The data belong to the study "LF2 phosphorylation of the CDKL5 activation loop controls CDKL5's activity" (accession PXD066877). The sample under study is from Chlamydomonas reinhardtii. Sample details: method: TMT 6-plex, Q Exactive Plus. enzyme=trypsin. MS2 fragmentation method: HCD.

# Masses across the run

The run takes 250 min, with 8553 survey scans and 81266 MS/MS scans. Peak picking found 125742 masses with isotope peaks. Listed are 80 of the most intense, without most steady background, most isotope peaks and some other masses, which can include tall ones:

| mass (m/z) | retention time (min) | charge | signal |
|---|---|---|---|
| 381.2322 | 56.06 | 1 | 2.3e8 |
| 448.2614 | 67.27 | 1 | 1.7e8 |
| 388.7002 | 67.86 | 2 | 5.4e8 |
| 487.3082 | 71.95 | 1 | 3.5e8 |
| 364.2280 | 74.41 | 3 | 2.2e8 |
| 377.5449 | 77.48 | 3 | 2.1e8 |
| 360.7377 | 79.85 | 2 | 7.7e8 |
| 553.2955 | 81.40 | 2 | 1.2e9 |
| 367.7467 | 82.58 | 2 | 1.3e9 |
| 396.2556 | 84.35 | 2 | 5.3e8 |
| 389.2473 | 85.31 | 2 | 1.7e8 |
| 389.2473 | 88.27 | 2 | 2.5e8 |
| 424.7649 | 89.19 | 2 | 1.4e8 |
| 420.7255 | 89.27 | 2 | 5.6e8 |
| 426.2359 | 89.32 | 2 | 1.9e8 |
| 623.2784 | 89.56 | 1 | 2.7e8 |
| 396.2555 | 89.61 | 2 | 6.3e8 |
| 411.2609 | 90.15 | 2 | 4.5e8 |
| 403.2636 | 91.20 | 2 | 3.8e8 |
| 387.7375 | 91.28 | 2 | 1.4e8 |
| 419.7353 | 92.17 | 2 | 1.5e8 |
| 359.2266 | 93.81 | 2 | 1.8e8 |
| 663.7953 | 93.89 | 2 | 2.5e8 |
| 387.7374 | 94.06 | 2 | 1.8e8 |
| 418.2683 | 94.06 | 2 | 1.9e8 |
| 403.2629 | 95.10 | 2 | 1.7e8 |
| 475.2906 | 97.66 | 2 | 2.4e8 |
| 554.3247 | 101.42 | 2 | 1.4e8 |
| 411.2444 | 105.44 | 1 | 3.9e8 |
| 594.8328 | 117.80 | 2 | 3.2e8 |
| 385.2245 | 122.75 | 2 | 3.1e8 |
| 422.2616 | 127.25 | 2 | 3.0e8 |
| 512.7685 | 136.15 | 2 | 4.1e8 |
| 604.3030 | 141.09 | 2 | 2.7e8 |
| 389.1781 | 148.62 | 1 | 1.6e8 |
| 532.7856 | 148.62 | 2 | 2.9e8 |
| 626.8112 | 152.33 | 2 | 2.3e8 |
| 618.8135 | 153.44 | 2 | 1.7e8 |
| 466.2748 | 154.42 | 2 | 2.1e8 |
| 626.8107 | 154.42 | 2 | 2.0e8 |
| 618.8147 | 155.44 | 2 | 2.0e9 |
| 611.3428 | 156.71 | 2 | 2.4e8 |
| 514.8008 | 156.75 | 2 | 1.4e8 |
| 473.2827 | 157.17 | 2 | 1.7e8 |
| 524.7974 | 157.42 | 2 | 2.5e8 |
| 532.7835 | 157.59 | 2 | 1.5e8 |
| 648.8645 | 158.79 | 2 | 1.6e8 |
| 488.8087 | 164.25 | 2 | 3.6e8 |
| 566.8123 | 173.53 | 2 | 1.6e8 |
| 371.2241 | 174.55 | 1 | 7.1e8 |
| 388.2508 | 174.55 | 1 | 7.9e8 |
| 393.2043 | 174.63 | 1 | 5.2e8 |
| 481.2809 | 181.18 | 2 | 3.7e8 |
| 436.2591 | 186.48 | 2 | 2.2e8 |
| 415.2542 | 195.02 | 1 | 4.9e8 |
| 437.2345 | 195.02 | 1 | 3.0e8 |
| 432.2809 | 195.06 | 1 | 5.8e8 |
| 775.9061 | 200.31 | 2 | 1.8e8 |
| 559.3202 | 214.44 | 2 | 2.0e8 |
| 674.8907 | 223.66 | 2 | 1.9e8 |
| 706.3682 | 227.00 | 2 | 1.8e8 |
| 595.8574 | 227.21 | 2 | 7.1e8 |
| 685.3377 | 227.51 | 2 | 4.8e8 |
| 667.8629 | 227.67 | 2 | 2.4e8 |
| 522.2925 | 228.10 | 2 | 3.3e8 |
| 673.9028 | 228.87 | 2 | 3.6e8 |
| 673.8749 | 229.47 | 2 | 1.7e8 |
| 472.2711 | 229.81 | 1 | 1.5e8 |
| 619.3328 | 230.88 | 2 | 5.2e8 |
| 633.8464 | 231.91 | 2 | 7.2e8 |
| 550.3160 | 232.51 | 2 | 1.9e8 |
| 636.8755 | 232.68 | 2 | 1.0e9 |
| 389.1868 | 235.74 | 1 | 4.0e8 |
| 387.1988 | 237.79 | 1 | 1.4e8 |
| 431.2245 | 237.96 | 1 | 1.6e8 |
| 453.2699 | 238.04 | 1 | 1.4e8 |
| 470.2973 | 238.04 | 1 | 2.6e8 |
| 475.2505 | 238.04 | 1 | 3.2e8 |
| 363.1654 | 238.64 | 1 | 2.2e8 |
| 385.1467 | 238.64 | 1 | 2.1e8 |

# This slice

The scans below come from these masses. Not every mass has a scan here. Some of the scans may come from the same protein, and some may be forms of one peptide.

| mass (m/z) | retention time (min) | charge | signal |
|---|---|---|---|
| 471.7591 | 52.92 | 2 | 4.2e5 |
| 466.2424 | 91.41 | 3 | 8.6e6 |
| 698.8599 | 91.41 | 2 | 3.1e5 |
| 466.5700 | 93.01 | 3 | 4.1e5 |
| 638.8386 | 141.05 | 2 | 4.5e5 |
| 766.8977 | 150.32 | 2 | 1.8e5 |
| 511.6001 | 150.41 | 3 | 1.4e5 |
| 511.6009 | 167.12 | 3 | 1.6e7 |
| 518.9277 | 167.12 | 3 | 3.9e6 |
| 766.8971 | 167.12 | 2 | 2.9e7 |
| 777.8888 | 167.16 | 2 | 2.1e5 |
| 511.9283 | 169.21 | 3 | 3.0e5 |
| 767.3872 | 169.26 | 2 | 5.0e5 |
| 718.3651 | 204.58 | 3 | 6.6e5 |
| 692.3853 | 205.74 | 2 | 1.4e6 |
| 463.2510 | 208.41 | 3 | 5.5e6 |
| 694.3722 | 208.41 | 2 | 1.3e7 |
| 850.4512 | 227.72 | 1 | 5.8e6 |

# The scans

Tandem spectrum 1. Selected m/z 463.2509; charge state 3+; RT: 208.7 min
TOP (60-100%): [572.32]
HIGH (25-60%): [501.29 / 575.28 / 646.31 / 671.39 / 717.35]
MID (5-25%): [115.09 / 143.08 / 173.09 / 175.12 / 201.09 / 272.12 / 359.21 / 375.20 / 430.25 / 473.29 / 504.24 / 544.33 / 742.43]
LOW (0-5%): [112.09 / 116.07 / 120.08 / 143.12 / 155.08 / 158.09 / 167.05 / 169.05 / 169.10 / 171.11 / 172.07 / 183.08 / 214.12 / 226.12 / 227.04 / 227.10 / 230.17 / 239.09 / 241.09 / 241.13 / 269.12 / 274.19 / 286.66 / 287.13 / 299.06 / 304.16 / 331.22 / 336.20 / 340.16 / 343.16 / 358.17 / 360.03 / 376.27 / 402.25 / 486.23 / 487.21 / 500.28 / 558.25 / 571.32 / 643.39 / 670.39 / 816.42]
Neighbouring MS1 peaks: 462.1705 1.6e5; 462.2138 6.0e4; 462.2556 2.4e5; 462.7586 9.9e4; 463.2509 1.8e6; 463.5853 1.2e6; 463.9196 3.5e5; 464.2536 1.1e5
Candidate sequences:
* (tmt)-EAAAVAAAEAER	high
Protein: Central pair complex 1 (CPC1, Q6J4H1)
Peaks accounted for: [(572.32, "b4"), (501.29, "b3"), (671.39, "b5"), (575.28, "y5"), (646.31, "y6"), (717.35, "y7"), (175.12, "y1"), (375.20, "y3"), (504.24, "y4"), (430.25, "b2"), (143.08, "int. AA"), (115.09, "int. AA-CO"), (742.43, "b6"), (201.09, "int. AE"), (544.33, "a4"), (359.21, "b1"), (173.09, "int. AE-CO"), (473.29, "a3"), (272.12, "int. AAE"), (230.17, "intact tag"), (358.17, "y3-NH3"), (158.09, "y1-NH3"), (643.39, "a5"), (486.23, "y4-H2O"), (287.13, "y2-NH3"), (304.16, "y2"), (143.12, "int. AV-CO"), (171.11, "int. AV"), (214.12, "int. AAA"), (343.16, "int. AAAE"), (112.09, "R-NH3 immonium"), (331.22, "a1"), (816.42, "y8"), (402.25, "a2"), (558.25, "y5-NH3"), (183.08, "int. AE-H2O"), (487.21, "y4-NH3")]

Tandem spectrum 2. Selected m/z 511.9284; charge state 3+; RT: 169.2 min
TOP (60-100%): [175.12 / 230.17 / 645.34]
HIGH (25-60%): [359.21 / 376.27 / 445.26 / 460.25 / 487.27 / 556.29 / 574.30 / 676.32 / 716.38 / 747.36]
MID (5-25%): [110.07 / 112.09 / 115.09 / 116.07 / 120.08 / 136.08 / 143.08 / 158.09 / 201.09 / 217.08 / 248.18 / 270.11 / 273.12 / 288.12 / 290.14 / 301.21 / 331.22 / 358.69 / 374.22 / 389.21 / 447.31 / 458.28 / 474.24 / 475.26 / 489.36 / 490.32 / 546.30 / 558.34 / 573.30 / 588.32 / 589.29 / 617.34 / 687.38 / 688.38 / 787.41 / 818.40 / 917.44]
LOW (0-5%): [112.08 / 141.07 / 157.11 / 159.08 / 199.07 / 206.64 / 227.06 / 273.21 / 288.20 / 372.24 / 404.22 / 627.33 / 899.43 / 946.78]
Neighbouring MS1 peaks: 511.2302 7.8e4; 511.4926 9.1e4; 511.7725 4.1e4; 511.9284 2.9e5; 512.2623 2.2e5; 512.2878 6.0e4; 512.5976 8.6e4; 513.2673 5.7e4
Candidate sequences:
* (tmt)-AAN(deam)SAAAASEAVDR	high
Protein: Central pair complex 1 (CPC1, Q6J4H1)
Peaks accounted for: [(175.12, "y1"), (230.17, "intact tag"), (645.34, "b5"), (487.27, "b3"), (716.38, "b6"), (676.32, "y6"), (574.30, "b4"), (460.25, "y4"), (747.36, "y7"), (556.29, "b4-H2O"), (617.34, "a5"), (112.09, "R-NH3 immonium"), (115.09, "int. AA-CO"), (818.40, "y8"), (158.09, "y1-NH3"), (288.12, "int. ASE"), (688.38, "a6"), (143.08, "int. AA"), (217.08, "int. SE"), (301.21, "b1"), (589.29, "y5"), (787.41, "b7"), (389.21, "y3"), (273.12, "y2-NH3"), (270.11, "int. ASE-H2O"), (290.14, "y2"), (201.09, "int. EA"), (159.08, "int. SA"), (273.21, "a1"), (157.11, "y1-H2O"), (199.07, "int. SE-H2O"), (627.33, "b5-H2O"), (372.24, "b2"), (141.07, "int. SA-H2O")]

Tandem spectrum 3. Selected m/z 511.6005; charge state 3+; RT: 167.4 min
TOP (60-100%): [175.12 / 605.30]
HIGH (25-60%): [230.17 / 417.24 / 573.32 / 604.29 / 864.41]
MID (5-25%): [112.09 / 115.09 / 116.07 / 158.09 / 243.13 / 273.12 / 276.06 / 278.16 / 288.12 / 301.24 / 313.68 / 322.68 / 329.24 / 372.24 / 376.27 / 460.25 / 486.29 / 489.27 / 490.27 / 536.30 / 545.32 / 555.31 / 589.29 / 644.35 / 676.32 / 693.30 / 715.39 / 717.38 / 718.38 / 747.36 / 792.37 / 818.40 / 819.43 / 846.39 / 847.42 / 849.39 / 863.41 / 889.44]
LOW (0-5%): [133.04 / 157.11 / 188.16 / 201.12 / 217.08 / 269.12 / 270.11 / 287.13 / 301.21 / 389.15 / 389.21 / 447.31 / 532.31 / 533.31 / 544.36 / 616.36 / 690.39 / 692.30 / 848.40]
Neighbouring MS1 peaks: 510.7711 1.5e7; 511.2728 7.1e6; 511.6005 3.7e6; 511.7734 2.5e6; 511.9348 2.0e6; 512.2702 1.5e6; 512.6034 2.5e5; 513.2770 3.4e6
Against scan 2, this peptide measures about 0.98 Da lighter. Shared peaks include that scan's b2, y1, y3, y4, y5, y6, y7 and y8. Shifted by that mass: that scan's b3 to 486.29, b4 to 573.32, b5 to 644.35, b6 to 715.39.
Candidate sequences:
* (tmt)-AANSAAAASEAVDR	high
Protein: Central pair complex 1 (CPC1, Q6J4H1)
Peaks accounted for: [(175.12, "y1"), (230.17, "intact tag"), (573.32, "b4"), (644.35, "b5"), (158.09, "y1-NH3"), (555.31, "b4-H2O"), (486.29, "b3"), (676.32, "y6"), (460.25, "y4"), (715.39, "b6"), (112.09, "R-NH3 immonium"), (747.36, "y7"), (372.24, "b2"), (545.32, "a4"), (288.12, "int. ASE"), (818.40, "y8"), (273.12, "y2-NH3"), (589.29, "y5"), (889.44, "y9"), (301.21, "b1"), (616.36, "a5"), (389.21, "y3"), (270.11, "int. ASE-H2O"), (157.11, "y1-H2O")]

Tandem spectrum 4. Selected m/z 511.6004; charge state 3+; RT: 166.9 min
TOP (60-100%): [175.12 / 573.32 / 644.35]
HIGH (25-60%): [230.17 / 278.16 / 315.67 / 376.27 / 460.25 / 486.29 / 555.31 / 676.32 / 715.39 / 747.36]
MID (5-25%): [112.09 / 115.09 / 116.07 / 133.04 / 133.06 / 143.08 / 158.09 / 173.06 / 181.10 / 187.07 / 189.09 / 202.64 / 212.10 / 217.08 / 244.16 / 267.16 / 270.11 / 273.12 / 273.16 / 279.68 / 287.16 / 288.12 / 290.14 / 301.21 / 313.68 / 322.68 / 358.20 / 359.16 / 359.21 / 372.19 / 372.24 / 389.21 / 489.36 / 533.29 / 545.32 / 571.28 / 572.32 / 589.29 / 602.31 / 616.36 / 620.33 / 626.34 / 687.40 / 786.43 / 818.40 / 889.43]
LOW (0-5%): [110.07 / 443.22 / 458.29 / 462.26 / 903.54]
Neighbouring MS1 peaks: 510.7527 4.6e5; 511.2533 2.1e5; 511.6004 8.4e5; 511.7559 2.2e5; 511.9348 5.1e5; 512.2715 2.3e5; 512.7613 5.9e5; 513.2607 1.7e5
The same precursor as scan 3. Shared peaks include that scan's y1, y3, y4, y5, y6, y7, y8 and y9.
Candidate sequences:
* (tmt)-AANSAAAASEAVDR	high
Protein: Central pair complex 1 (CPC1, Q6J4H1)
Peaks accounted for: [(573.32, "b4"), (175.12, "y1"), (644.35, "b5"), (555.31, "b4-H2O"), (486.29, "b3"), (460.25, "y4"), (676.32, "y6"), (715.39, "b6"), (230.17, "intact tag"), (747.36, "y7"), (372.24, "b2"), (288.12, "int. ASE"), (545.32, "a4"), (818.40, "y8"), (273.12, "y2-NH3"), (115.09, "int. AA-CO"), (616.36, "a5"), (143.08, "int. AA"), (589.29, "y5"), (889.43, "y9"), (217.08, "int. SE"), (301.21, "b1"), (158.09, "y1-NH3"), (389.21, "y3"), (290.14, "y2"), (626.34, "b5-H2O"), (270.11, "int. ASE-H2O"), (786.43, "b7"), (359.16, "int. AASE"), (112.09, "R-NH3 immonium"), (189.09, "int. SE-CO"), (571.28, "y5-H2O"), (687.40, "a6"), (372.19, "y3-NH3"), (458.29, "a3"), (443.22, "y4-NH3")]

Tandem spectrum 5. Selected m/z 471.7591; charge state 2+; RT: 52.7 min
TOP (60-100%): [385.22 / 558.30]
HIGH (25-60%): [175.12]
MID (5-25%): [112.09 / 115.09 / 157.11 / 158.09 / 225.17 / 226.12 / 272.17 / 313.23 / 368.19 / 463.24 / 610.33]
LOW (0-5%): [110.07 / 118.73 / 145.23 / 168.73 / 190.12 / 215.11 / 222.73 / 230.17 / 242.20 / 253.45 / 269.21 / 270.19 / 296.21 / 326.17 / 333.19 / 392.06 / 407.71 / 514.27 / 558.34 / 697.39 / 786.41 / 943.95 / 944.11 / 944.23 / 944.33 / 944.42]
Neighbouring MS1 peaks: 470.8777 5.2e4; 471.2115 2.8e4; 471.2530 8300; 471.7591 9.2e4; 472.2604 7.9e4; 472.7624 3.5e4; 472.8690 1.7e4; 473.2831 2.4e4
Candidate sequences:
* RLDPQTGR	fairly high
Protein: Central pair complex 1 (CPC1, Q6J4H1)
Peaks accounted for: [(558.30, "y5"), (385.22, "b3"), (175.12, "y1"), (368.19, "b3-NH3"), (112.09, "R-NH3 immonium"), (463.24, "precursor-NH3 2+"), (158.09, "y1-NH3"), (226.12, "int. PQ"), (157.11, "y1-H2O"), (610.33, "b5"), (242.20, "a2"), (786.41, "y7"), (326.17, "int. LDP"), (215.11, "y2-NH3"), (270.19, "b2"), (333.19, "y3")]

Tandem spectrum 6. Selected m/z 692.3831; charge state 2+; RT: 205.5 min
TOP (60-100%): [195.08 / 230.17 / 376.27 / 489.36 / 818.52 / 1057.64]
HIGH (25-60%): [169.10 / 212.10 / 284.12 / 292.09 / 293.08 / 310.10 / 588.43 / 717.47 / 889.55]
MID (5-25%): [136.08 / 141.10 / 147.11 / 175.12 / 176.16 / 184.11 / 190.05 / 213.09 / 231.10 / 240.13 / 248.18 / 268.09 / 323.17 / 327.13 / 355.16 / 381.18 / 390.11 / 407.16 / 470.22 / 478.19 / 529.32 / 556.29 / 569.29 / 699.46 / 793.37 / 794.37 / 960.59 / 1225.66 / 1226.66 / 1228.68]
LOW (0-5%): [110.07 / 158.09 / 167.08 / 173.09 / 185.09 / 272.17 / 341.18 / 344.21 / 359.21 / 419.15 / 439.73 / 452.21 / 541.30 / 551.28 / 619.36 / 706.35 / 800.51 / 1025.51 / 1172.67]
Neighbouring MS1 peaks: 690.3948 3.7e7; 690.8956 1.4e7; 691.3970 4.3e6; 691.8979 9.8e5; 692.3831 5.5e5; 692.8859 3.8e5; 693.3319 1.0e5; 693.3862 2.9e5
Candidate sequences:
* NPDPAATEVLK(tmt)	fairly high
Protein: Central pair complex 1 (CPC1, Q6J4H1)
Peaks accounted for: [(376.27, "y1"), (489.36, "y2"), (195.08, "b2-NH3"), (230.17, "intact tag"), (818.52, "y5"), (1057.64, "y8"), (588.43, "y3"), (212.10, "b2"), (889.55, "y6"), (310.10, "b3-NH3"), (717.47, "y4"), (169.10, "int. PA"), (284.12, "int. DPA"), (240.13, "int. PAA"), (213.09, "int. PD"), (960.59, "y7"), (141.10, "int. PA-CO"), (470.22, "int. PAATE"), (327.13, "b3"), (381.18, "int. PDPA"), (184.11, "a2"), (231.10, "int. TE"), (478.19, "b5-NH3"), (355.16, "int. DPAA"), (569.29, "int. PAATEV"), (407.16, "b4-NH3"), (529.32, "y8 2+"), (699.46, "y4-H2O"), (173.09, "int. AT"), (185.09, "int. PD-CO"), (341.18, "int. PAAT"), (800.51, "y5-H2O"), (1172.67, "y9"), (452.21, "int. PDPAA")]

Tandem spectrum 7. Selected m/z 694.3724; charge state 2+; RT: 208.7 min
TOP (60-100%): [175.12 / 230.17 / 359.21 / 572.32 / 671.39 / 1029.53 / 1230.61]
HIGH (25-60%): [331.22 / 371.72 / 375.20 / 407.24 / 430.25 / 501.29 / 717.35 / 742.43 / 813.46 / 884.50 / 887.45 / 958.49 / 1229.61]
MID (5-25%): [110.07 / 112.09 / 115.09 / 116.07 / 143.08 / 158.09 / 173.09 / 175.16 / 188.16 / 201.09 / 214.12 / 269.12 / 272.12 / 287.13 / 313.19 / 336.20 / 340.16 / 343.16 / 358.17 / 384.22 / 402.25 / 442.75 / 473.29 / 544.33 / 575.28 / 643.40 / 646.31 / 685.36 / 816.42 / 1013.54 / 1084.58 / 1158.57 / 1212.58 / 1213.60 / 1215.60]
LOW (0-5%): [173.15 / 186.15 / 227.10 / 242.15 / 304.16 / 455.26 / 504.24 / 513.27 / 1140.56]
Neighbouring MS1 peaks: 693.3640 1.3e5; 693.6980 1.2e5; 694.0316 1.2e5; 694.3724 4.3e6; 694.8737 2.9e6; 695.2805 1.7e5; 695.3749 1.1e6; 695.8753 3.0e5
Same neutral mass as scan 1, in a different charge state and at about the same time. The peaks in common include scan 1's y1, y2, y3, y4, y5, y6, y7 and y8.
Candidate sequences:
* (tmt)-EAAAVAAAEAER	high
Protein: Central pair complex 1 (CPC1, Q6J4H1)
Peaks accounted for: [(175.12, "y1"), (572.32, "b4"), (671.39, "b5"), (1029.53, "y11"), (359.21, "b1"), (230.17, "intact tag"), (742.43, "b6"), (501.29, "b3"), (375.20, "y3"), (813.46, "b7"), (430.25, "b2"), (331.22, "a1"), (958.49, "y10"), (887.45, "y9"), (717.35, "y7"), (884.50, "b8"), (1013.54, "b9"), (201.09, "int. AE"), (816.42, "y8"), (402.25, "a2"), (158.09, "y1-NH3"), (358.17, "y3-NH3"), (646.31, "y6"), (685.36, "precursor-H2O 2+"), (287.13, "y2-NH3"), (272.12, "int. AAE"), (473.29, "a3"), (343.16, "int. AAAE"), (214.12, "int. AAA"), (575.28, "y5"), (643.40, "a5"), (143.08, "int. AA"), (1084.58, "b10"), (313.19, "int. AAAV"), (112.09, "R-NH3 immonium"), (115.09, "int. AA-CO"), (173.09, "int. AE-CO"), (544.33, "a4"), (304.16, "y2"), (242.15, "int. AAV"), (504.24, "y4")]

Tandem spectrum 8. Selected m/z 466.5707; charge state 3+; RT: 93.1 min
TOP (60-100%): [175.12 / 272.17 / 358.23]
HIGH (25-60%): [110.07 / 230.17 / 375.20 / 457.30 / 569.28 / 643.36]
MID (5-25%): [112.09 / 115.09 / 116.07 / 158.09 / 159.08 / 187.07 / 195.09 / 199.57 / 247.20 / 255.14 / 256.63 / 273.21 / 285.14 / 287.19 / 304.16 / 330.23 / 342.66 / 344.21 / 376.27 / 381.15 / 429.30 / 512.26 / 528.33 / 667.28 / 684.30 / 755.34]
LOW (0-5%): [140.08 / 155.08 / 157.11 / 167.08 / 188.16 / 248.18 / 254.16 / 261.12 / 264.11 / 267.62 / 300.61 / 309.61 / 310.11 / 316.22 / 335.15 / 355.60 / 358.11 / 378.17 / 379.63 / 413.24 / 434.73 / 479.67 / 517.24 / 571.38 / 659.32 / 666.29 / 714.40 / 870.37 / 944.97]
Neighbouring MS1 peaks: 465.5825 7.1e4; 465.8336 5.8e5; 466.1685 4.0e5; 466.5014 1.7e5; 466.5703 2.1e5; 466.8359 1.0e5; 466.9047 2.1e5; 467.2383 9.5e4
Candidate sequences:
* (tmt)-GAVADAN(deam)GHAER	high
Protein: Central pair complex 1 (CPC1, Q6J4H1)
Peaks accounted for: [(175.12, "y1"), (358.23, "b2"), (457.30, "b3"), (643.36, "b5"), (569.28, "y5"), (230.17, "intact tag"), (375.20, "y3"), (110.07, "H immonium"), (256.63, "y4 2+"), (684.30, "y6"), (528.33, "b4"), (429.30, "a3"), (330.23, "a2"), (187.07, "int. AD"), (158.09, "y1-NH3"), (112.09, "R-NH3 immonium"), (285.14, "y5 2+"), (342.66, "y6 2+"), (512.26, "y4"), (304.16, "y2"), (159.08, "int. AD-CO"), (755.34, "y7"), (195.09, "int. GH"), (287.19, "b1"), (381.15, "int. AN(deam)GH"), (667.28, "y6-NH3"), (870.37, "y8"), (378.17, "y7 2+"), (666.29, "y6-H2O"), (310.11, "int. N(deam)GH"), (714.40, "b6"), (157.11, "y1-H2O")]

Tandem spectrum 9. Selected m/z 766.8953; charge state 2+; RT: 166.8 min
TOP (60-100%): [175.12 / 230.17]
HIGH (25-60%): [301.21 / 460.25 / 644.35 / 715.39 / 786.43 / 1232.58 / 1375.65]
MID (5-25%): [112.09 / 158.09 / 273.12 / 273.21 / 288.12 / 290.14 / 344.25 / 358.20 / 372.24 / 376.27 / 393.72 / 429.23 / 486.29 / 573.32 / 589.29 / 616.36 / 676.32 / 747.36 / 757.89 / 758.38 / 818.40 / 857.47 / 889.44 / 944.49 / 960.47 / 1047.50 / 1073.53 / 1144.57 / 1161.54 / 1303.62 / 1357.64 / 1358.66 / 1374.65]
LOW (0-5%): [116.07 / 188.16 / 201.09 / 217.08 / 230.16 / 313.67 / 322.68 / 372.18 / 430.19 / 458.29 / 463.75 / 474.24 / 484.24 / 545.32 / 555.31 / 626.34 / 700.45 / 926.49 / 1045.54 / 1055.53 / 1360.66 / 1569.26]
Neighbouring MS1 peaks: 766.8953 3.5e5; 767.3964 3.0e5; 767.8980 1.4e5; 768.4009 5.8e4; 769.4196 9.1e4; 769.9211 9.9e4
Same neutral mass as scan 4, in a different charge state and at about the same time. The peaks in common include that scan's y1, y2, y4, y5, y6, y7, y8 and y9.
Candidate sequences:
* (tmt)-AANSAAAASEAVDR	high
Protein: Central pair complex 1 (CPC1, Q6J4H1)
Peaks accounted for: [(175.12, "y1"), (230.17, "intact tag"), (301.21, "b1"), (1232.58, "y13"), (786.43, "b7"), (715.39, "b6"), (460.25, "y4"), (644.35, "b5"), (273.21, "a1"), (857.47, "b8"), (372.24, "b2"), (1161.54, "y12"), (1358.66, "b13"), (573.32, "b4"), (758.38, "precursor-NH3 2+"), (486.29, "b3"), (889.44, "y9"), (1047.50, "y11"), (818.40, "y8"), (960.47, "y10"), (1073.53, "b10"), (273.12, "y2-NH3"), (757.89, "precursor-H2O 2+"), (747.36, "y7"), (676.32, "y6"), (344.25, "a2"), (944.49, "b9"), (1144.57, "b11"), (112.09, "R-NH3 immonium"), (158.09, "y1-NH3"), (616.36, "a5"), (288.12, "int. ASE"), (589.29, "y5"), (290.14, "y2"), (372.18, "y3-NH3"), (458.29, "a3"), (545.32, "a4"), (1055.53, "b10-H2O"), (217.08, "int. SE"), (926.49, "b9-H2O"), (201.09, "int. EA"), (555.31, "b4-H2O"), (626.34, "b5-H2O"), (1045.54, "a10")]

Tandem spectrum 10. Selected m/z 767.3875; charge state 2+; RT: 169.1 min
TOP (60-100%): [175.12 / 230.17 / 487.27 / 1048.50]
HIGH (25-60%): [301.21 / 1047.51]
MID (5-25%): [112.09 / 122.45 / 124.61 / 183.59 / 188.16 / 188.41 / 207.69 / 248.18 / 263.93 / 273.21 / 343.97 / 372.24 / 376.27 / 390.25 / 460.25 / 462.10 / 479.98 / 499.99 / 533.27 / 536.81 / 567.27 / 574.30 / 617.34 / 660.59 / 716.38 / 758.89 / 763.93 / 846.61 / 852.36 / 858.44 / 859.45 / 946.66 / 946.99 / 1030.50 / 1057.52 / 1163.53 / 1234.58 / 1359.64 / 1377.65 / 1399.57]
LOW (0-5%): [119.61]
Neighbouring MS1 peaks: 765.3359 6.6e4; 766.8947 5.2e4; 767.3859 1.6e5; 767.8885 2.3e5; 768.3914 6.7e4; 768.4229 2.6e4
The same neutral mass as scan 2, in a different charge state and at about the same time. The peaks in common include that scan's b1, b2, b3, b4, b6, y1 and y4.
Candidate sequences:
* (tmt)-AAN(deam)SAAAASEAVDR	high
Protein: Central pair complex 1 (CPC1, Q6J4H1)
Peaks accounted for: [(175.12, "y1"), (230.17, "intact tag"), (487.27, "b3"), (301.21, "b1"), (1047.51, "y11"), (372.24, "b2"), (273.21, "a1"), (460.25, "y4"), (1359.64, "b13"), (716.38, "b6"), (112.09, "R-NH3 immonium"), (858.44, "b8"), (574.30, "b4")]

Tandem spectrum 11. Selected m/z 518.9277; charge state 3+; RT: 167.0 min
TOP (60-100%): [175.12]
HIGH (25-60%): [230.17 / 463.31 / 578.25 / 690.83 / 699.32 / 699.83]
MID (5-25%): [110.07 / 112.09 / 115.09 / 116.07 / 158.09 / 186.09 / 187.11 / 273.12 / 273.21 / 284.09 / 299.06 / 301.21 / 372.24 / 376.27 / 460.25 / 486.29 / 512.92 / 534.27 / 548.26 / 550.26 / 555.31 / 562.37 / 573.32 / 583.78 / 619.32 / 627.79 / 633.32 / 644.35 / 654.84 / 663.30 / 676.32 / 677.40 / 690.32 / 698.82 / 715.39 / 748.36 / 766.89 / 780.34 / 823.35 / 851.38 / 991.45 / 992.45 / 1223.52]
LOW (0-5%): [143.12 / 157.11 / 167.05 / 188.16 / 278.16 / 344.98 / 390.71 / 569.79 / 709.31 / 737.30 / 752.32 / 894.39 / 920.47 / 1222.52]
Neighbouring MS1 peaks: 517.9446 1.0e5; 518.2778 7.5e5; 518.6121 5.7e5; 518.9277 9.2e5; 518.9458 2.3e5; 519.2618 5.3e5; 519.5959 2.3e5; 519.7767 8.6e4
Relative to scan 3, this peptide measures about 21.98 Da heavier. Recurring here: scan 3's b1, b2, b3, b4, b5, b6, y1 and y4.
Candidate sequences:
* (tmt)-AANSAAAASEAVDR plus a sodium ion in place of a proton (+21.982 Da), site not determined	fairly high
Protein: Central pair complex 1 (CPC1, Q6J4H1)
Peaks accounted for: [(175.12, "y1"), (230.17, "intact tag"), (573.32, "b4"), (112.09, "R-NH3 immonium"), (460.25, "y4"), (486.29, "b3"), (158.09, "y1-NH3"), (273.12, "y2-NH3"), (301.21, "b1"), (512.92, "precursor-H2O 3+"), (627.79, "y13 2+"), (644.35, "b5"), (372.24, "b2"), (555.31, "b4-H2O"), (823.35, "y8-NH3"), (273.21, "a1"), (715.39, "b6"), (157.11, "y1-H2O"), (894.39, "y9-NH3"), (752.32, "y7-NH3")]

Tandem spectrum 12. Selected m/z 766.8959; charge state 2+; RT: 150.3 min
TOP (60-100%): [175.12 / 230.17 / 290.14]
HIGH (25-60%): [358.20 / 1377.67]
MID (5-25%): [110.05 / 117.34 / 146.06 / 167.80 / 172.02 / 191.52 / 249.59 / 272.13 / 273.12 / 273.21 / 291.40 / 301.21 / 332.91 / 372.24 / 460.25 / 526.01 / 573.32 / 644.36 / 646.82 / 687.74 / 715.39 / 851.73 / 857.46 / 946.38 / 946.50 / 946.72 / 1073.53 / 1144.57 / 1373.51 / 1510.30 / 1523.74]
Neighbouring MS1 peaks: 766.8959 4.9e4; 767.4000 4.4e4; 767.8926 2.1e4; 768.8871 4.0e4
Same precursor as scan 9, but 17 min earlier. Recurring here: that scan's b5, b6, b8, b10, b11, y1, y2 and y4.
Candidate sequences:
* (tmt)-AANSAAAASEAVDR	high
Protein: Central pair complex 1 (CPC1, Q6J4H1)
Peaks accounted for: [(175.12, "y1"), (290.14, "y2"), (230.17, "intact tag"), (301.21, "b1"), (715.39, "b6"), (644.36, "b5"), (273.21, "a1"), (573.32, "b4"), (1144.57, "b11"), (1073.53, "b10"), (272.13, "y2-H2O"), (460.25, "y4"), (857.46, "b8"), (273.12, "y2-NH3"), (372.24, "b2")]

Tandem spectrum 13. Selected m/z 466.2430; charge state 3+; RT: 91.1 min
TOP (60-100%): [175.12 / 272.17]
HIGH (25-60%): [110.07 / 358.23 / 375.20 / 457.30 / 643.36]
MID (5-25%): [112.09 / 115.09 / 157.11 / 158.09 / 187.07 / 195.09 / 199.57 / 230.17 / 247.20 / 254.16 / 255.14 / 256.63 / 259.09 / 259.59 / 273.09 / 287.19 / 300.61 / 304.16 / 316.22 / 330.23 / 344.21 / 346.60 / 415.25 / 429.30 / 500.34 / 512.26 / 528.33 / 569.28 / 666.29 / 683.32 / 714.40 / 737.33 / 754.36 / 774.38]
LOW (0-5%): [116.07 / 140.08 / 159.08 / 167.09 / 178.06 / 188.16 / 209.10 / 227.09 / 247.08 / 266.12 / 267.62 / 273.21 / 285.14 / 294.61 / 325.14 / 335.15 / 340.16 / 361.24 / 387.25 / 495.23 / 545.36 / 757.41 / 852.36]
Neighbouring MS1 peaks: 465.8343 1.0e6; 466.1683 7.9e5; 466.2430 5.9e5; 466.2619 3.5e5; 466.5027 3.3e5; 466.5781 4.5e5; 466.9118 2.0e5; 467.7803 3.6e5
Relative to scan 8, the neutral mass is about 0.98 Da lighter. Shared peaks include scan 8's b6, y1, y2, y3, y4, y4 2+, y5 and y5 2+. Shifted by that mass: scan 8's y6 to 683.32, y7 to 754.36.
Candidate sequences:
* (tmt)-GAVADANGHAER	high
Protein: Central pair complex 1 (CPC1, Q6J4H1)
Peaks accounted for: [(175.12, "y1"), (643.36, "b5"), (457.30, "b3"), (358.23, "b2"), (110.07, "H immonium"), (375.20, "y3"), (230.17, "intact tag"), (528.33, "b4"), (330.23, "a2"), (569.28, "y5"), (158.09, "y1-NH3"), (429.30, "a3"), (256.63, "y4 2+"), (683.32, "y6"), (112.09, "R-NH3 immonium"), (512.26, "y4"), (195.09, "int. GH"), (714.40, "b6"), (287.19, "b1"), (187.07, "int. AD"), (304.16, "y2"), (737.33, "y7-NH3"), (754.36, "y7"), (500.34, "a4"), (666.29, "y6-NH3"), (157.11, "y1-H2O"), (285.14, "y5 2+"), (209.10, "int. HA"), (159.08, "int. AD-CO"), (167.09, "int. GH-CO"), (266.12, "int. GHA"), (852.36, "y8-NH3"), (495.23, "y4-NH3")]

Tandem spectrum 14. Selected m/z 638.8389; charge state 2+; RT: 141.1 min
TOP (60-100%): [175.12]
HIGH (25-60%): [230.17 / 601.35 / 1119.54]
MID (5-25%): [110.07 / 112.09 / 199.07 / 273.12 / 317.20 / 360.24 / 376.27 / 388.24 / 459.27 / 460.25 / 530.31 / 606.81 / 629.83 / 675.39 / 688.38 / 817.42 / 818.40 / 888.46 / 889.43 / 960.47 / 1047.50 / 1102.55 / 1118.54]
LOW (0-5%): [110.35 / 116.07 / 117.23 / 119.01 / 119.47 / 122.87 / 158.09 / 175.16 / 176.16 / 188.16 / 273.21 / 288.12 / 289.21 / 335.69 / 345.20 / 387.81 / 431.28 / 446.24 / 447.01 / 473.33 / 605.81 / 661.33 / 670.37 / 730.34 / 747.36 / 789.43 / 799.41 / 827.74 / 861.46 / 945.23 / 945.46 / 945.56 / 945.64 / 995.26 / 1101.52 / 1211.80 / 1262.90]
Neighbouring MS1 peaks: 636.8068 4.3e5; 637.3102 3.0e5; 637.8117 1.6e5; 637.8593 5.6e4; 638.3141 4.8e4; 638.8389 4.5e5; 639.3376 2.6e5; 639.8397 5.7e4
Relative to scan 9, the neutral mass is about 256.11 Da lighter. Shared peaks include that scan's y1, y4, y7, y8, y9 and y10. Moved by the same mass: that scan's b4 to 317.20 (b1 here), b5 to 388.24 (b2 here), b6 to 459.27 (b3 here), b7 to 530.31 (b4 here), b8 to 601.35 (b5 here).
Candidate sequences:
* (tmt)-SAAAASEAVDR	high
Protein: Central pair complex 1 (CPC1, Q6J4H1)
Peaks accounted for: [(175.12, "y1"), (230.17, "intact tag"), (601.35, "b5"), (817.42, "b7"), (888.46, "b8"), (530.31, "b4"), (460.25, "y4"), (1102.55, "b10"), (317.20, "b1"), (388.24, "b2"), (459.27, "b3"), (960.47, "y10"), (818.40, "y8"), (688.38, "b6"), (112.09, "R-NH3 immonium"), (889.43, "y9"), (360.24, "a2"), (629.83, "precursor-H2O 2+"), (273.12, "y2-NH3"), (789.43, "a7"), (670.37, "b6-H2O"), (158.09, "y1-NH3"), (747.36, "y7"), (799.41, "b7-H2O"), (289.21, "a1"), (730.34, "y7-NH3"), (288.12, "int. ASE"), (431.28, "a3")]

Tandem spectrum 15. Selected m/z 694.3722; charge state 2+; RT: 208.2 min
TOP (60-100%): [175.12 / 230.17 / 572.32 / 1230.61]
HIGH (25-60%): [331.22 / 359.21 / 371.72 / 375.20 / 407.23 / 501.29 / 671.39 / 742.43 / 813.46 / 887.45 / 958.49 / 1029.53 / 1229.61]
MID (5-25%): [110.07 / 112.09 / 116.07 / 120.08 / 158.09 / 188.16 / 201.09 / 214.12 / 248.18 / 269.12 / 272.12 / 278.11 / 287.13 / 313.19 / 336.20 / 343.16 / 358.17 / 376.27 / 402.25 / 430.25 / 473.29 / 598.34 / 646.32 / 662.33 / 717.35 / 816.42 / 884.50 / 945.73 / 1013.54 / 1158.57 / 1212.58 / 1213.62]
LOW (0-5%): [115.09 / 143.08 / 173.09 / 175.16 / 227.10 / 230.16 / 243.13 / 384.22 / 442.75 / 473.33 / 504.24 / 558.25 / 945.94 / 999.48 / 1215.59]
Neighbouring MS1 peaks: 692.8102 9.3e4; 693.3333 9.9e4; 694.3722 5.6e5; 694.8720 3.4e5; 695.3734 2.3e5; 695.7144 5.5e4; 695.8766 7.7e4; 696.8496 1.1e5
Same precursor as scan 7. Shared peaks include scan 7's y3, y4, y6, y7, y8, y9, y10 and y11.
Candidate sequences:
* (tmt)-EAAAVAAAEAER	high
Protein: Central pair complex 1 (CPC1, Q6J4H1)
Peaks accounted for: [(175.12, "y1"), (230.17, "intact tag"), (572.32, "b4"), (1029.53, "y11"), (359.21, "b1"), (742.43, "b6"), (671.39, "b5"), (501.29, "b3"), (813.46, "b7"), (375.20, "y3"), (958.49, "y10"), (331.22, "a1"), (887.45, "y9"), (717.35, "y7"), (430.25, "b2"), (201.09, "int. AE"), (884.50, "b8"), (158.09, "y1-NH3"), (1013.54, "b9"), (816.42, "y8"), (402.25, "a2"), (272.12, "int. AAE"), (358.17, "y3-NH3"), (112.09, "R-NH3 immonium"), (646.32, "y6"), (287.13, "y2-NH3"), (214.12, "int. AAA"), (313.19, "int. AAAV"), (1213.62, "b11"), (343.16, "int. AAAE"), (473.29, "a3"), (115.09, "int. AA-CO"), (143.08, "int. AA"), (173.09, "int. AE-CO"), (504.24, "y4"), (558.25, "y5-NH3")]

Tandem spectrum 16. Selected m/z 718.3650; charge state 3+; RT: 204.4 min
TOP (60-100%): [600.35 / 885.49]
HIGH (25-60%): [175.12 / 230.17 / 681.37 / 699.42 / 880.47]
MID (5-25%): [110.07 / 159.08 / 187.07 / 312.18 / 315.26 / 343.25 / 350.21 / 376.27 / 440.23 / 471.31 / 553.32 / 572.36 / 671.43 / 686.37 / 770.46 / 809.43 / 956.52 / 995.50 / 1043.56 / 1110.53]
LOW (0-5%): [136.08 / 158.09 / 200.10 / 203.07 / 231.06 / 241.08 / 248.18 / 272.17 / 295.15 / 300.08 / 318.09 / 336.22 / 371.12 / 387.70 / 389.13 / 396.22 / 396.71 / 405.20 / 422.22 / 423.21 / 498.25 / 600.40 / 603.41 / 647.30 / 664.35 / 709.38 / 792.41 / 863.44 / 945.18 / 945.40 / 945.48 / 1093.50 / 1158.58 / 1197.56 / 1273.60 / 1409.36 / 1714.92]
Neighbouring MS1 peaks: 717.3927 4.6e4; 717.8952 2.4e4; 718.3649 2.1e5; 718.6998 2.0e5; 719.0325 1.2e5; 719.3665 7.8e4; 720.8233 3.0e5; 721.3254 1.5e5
Candidate sequences:
* (tmt)-LQEVADASN(deam)DAQQIQHR	high
Protein: Central pair complex 1 (CPC1, Q6J4H1)
Peaks accounted for: [(600.35, "b3"), (885.49, "b6"), (175.12, "y1"), (699.42, "b4"), (681.37, "y5"), (880.47, "y7"), (230.17, "intact tag"), (471.31, "b2"), (553.32, "y4"), (312.18, "y2"), (440.23, "y3"), (956.52, "b7"), (770.46, "b5"), (995.50, "y8"), (343.25, "b1"), (1110.53, "y9"), (809.43, "y6"), (187.07, "int. AD"), (671.43, "a4"), (110.07, "H immonium"), (159.08, "int. AS"), (315.26, "a1"), (1043.56, "b8"), (572.36, "a3"), (1093.50, "y9-NH3"), (231.06, "int. N(deam)D"), (792.41, "y6-NH3"), (1197.56, "y10"), (318.09, "int. SN(deam)D"), (1273.60, "b10"), (396.71, "y6-NH3 2+"), (203.07, "int. SN(deam)"), (664.35, "y5-NH3"), (200.10, "int. AQ"), (158.09, "y1-NH3"), (863.44, "y7-NH3"), (422.22, "y3-H2O"), (498.25, "y8 2+"), (295.15, "y2-NH3"), (423.21, "y3-NH3"), (389.13, "int. DASN(deam)"), (1158.58, "b9"), (300.08, "int. SN(deam)D-H2O")]

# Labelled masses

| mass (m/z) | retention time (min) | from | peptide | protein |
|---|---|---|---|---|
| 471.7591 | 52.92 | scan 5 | RLDPQTGR | CPC1 |
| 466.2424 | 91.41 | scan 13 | (tmt)-GAVADANGHAER | CPC1 |
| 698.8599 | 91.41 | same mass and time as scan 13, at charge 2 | (tmt)-GAVADANGHAER | CPC1 |
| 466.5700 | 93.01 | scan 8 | (tmt)-GAVADAN(deam)GHAER | CPC1 |
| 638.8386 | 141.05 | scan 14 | (tmt)-SAAAASEAVDR | CPC1 |
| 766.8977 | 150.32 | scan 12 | (tmt)-AANSAAAASEAVDR | CPC1 |
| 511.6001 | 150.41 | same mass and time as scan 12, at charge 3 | (tmt)-AANSAAAASEAVDR | CPC1 |
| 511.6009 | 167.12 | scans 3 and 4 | (tmt)-AANSAAAASEAVDR | CPC1 |
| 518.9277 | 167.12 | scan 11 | (tmt)-AANSAAAASEAVDR, carrying a sodium ion in place of a proton (+21.982 Da) at an undetermined site | CPC1 |
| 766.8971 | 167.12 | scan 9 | (tmt)-AANSAAAASEAVDR | CPC1 |
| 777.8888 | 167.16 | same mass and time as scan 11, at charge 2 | (tmt)-AANSAAAASEAVDR + a sodium ion in place of a proton (+21.982 Da) (site open) | CPC1 |
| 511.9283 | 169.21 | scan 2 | (tmt)-AAN(deam)SAAAASEAVDR | CPC1 |
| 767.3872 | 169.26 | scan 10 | (tmt)-AAN(deam)SAAAASEAVDR | CPC1 |
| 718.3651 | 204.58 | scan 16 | (tmt)-LQEVADASN(deam)DAQQIQHR | CPC1 |
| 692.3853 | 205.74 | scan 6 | NPDPAATEVLK(tmt) | CPC1 |
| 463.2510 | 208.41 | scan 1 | (tmt)-EAAAVAAAEAER | CPC1 |
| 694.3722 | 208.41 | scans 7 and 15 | (tmt)-EAAAVAAAEAER | CPC1 |
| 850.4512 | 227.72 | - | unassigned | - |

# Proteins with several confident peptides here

- Scans 1, 2, 3, 4, 5, 6, 7, 8, 9, 10, 11, 12, 13, 14, 15 and 16: 7 peptides of Central pair complex 1 (CPC1, Q6J4H1). These scans cover residues 843-850, 870-886, 995-1005, 1021-1046 and 1090-1101 of its 1929 residues.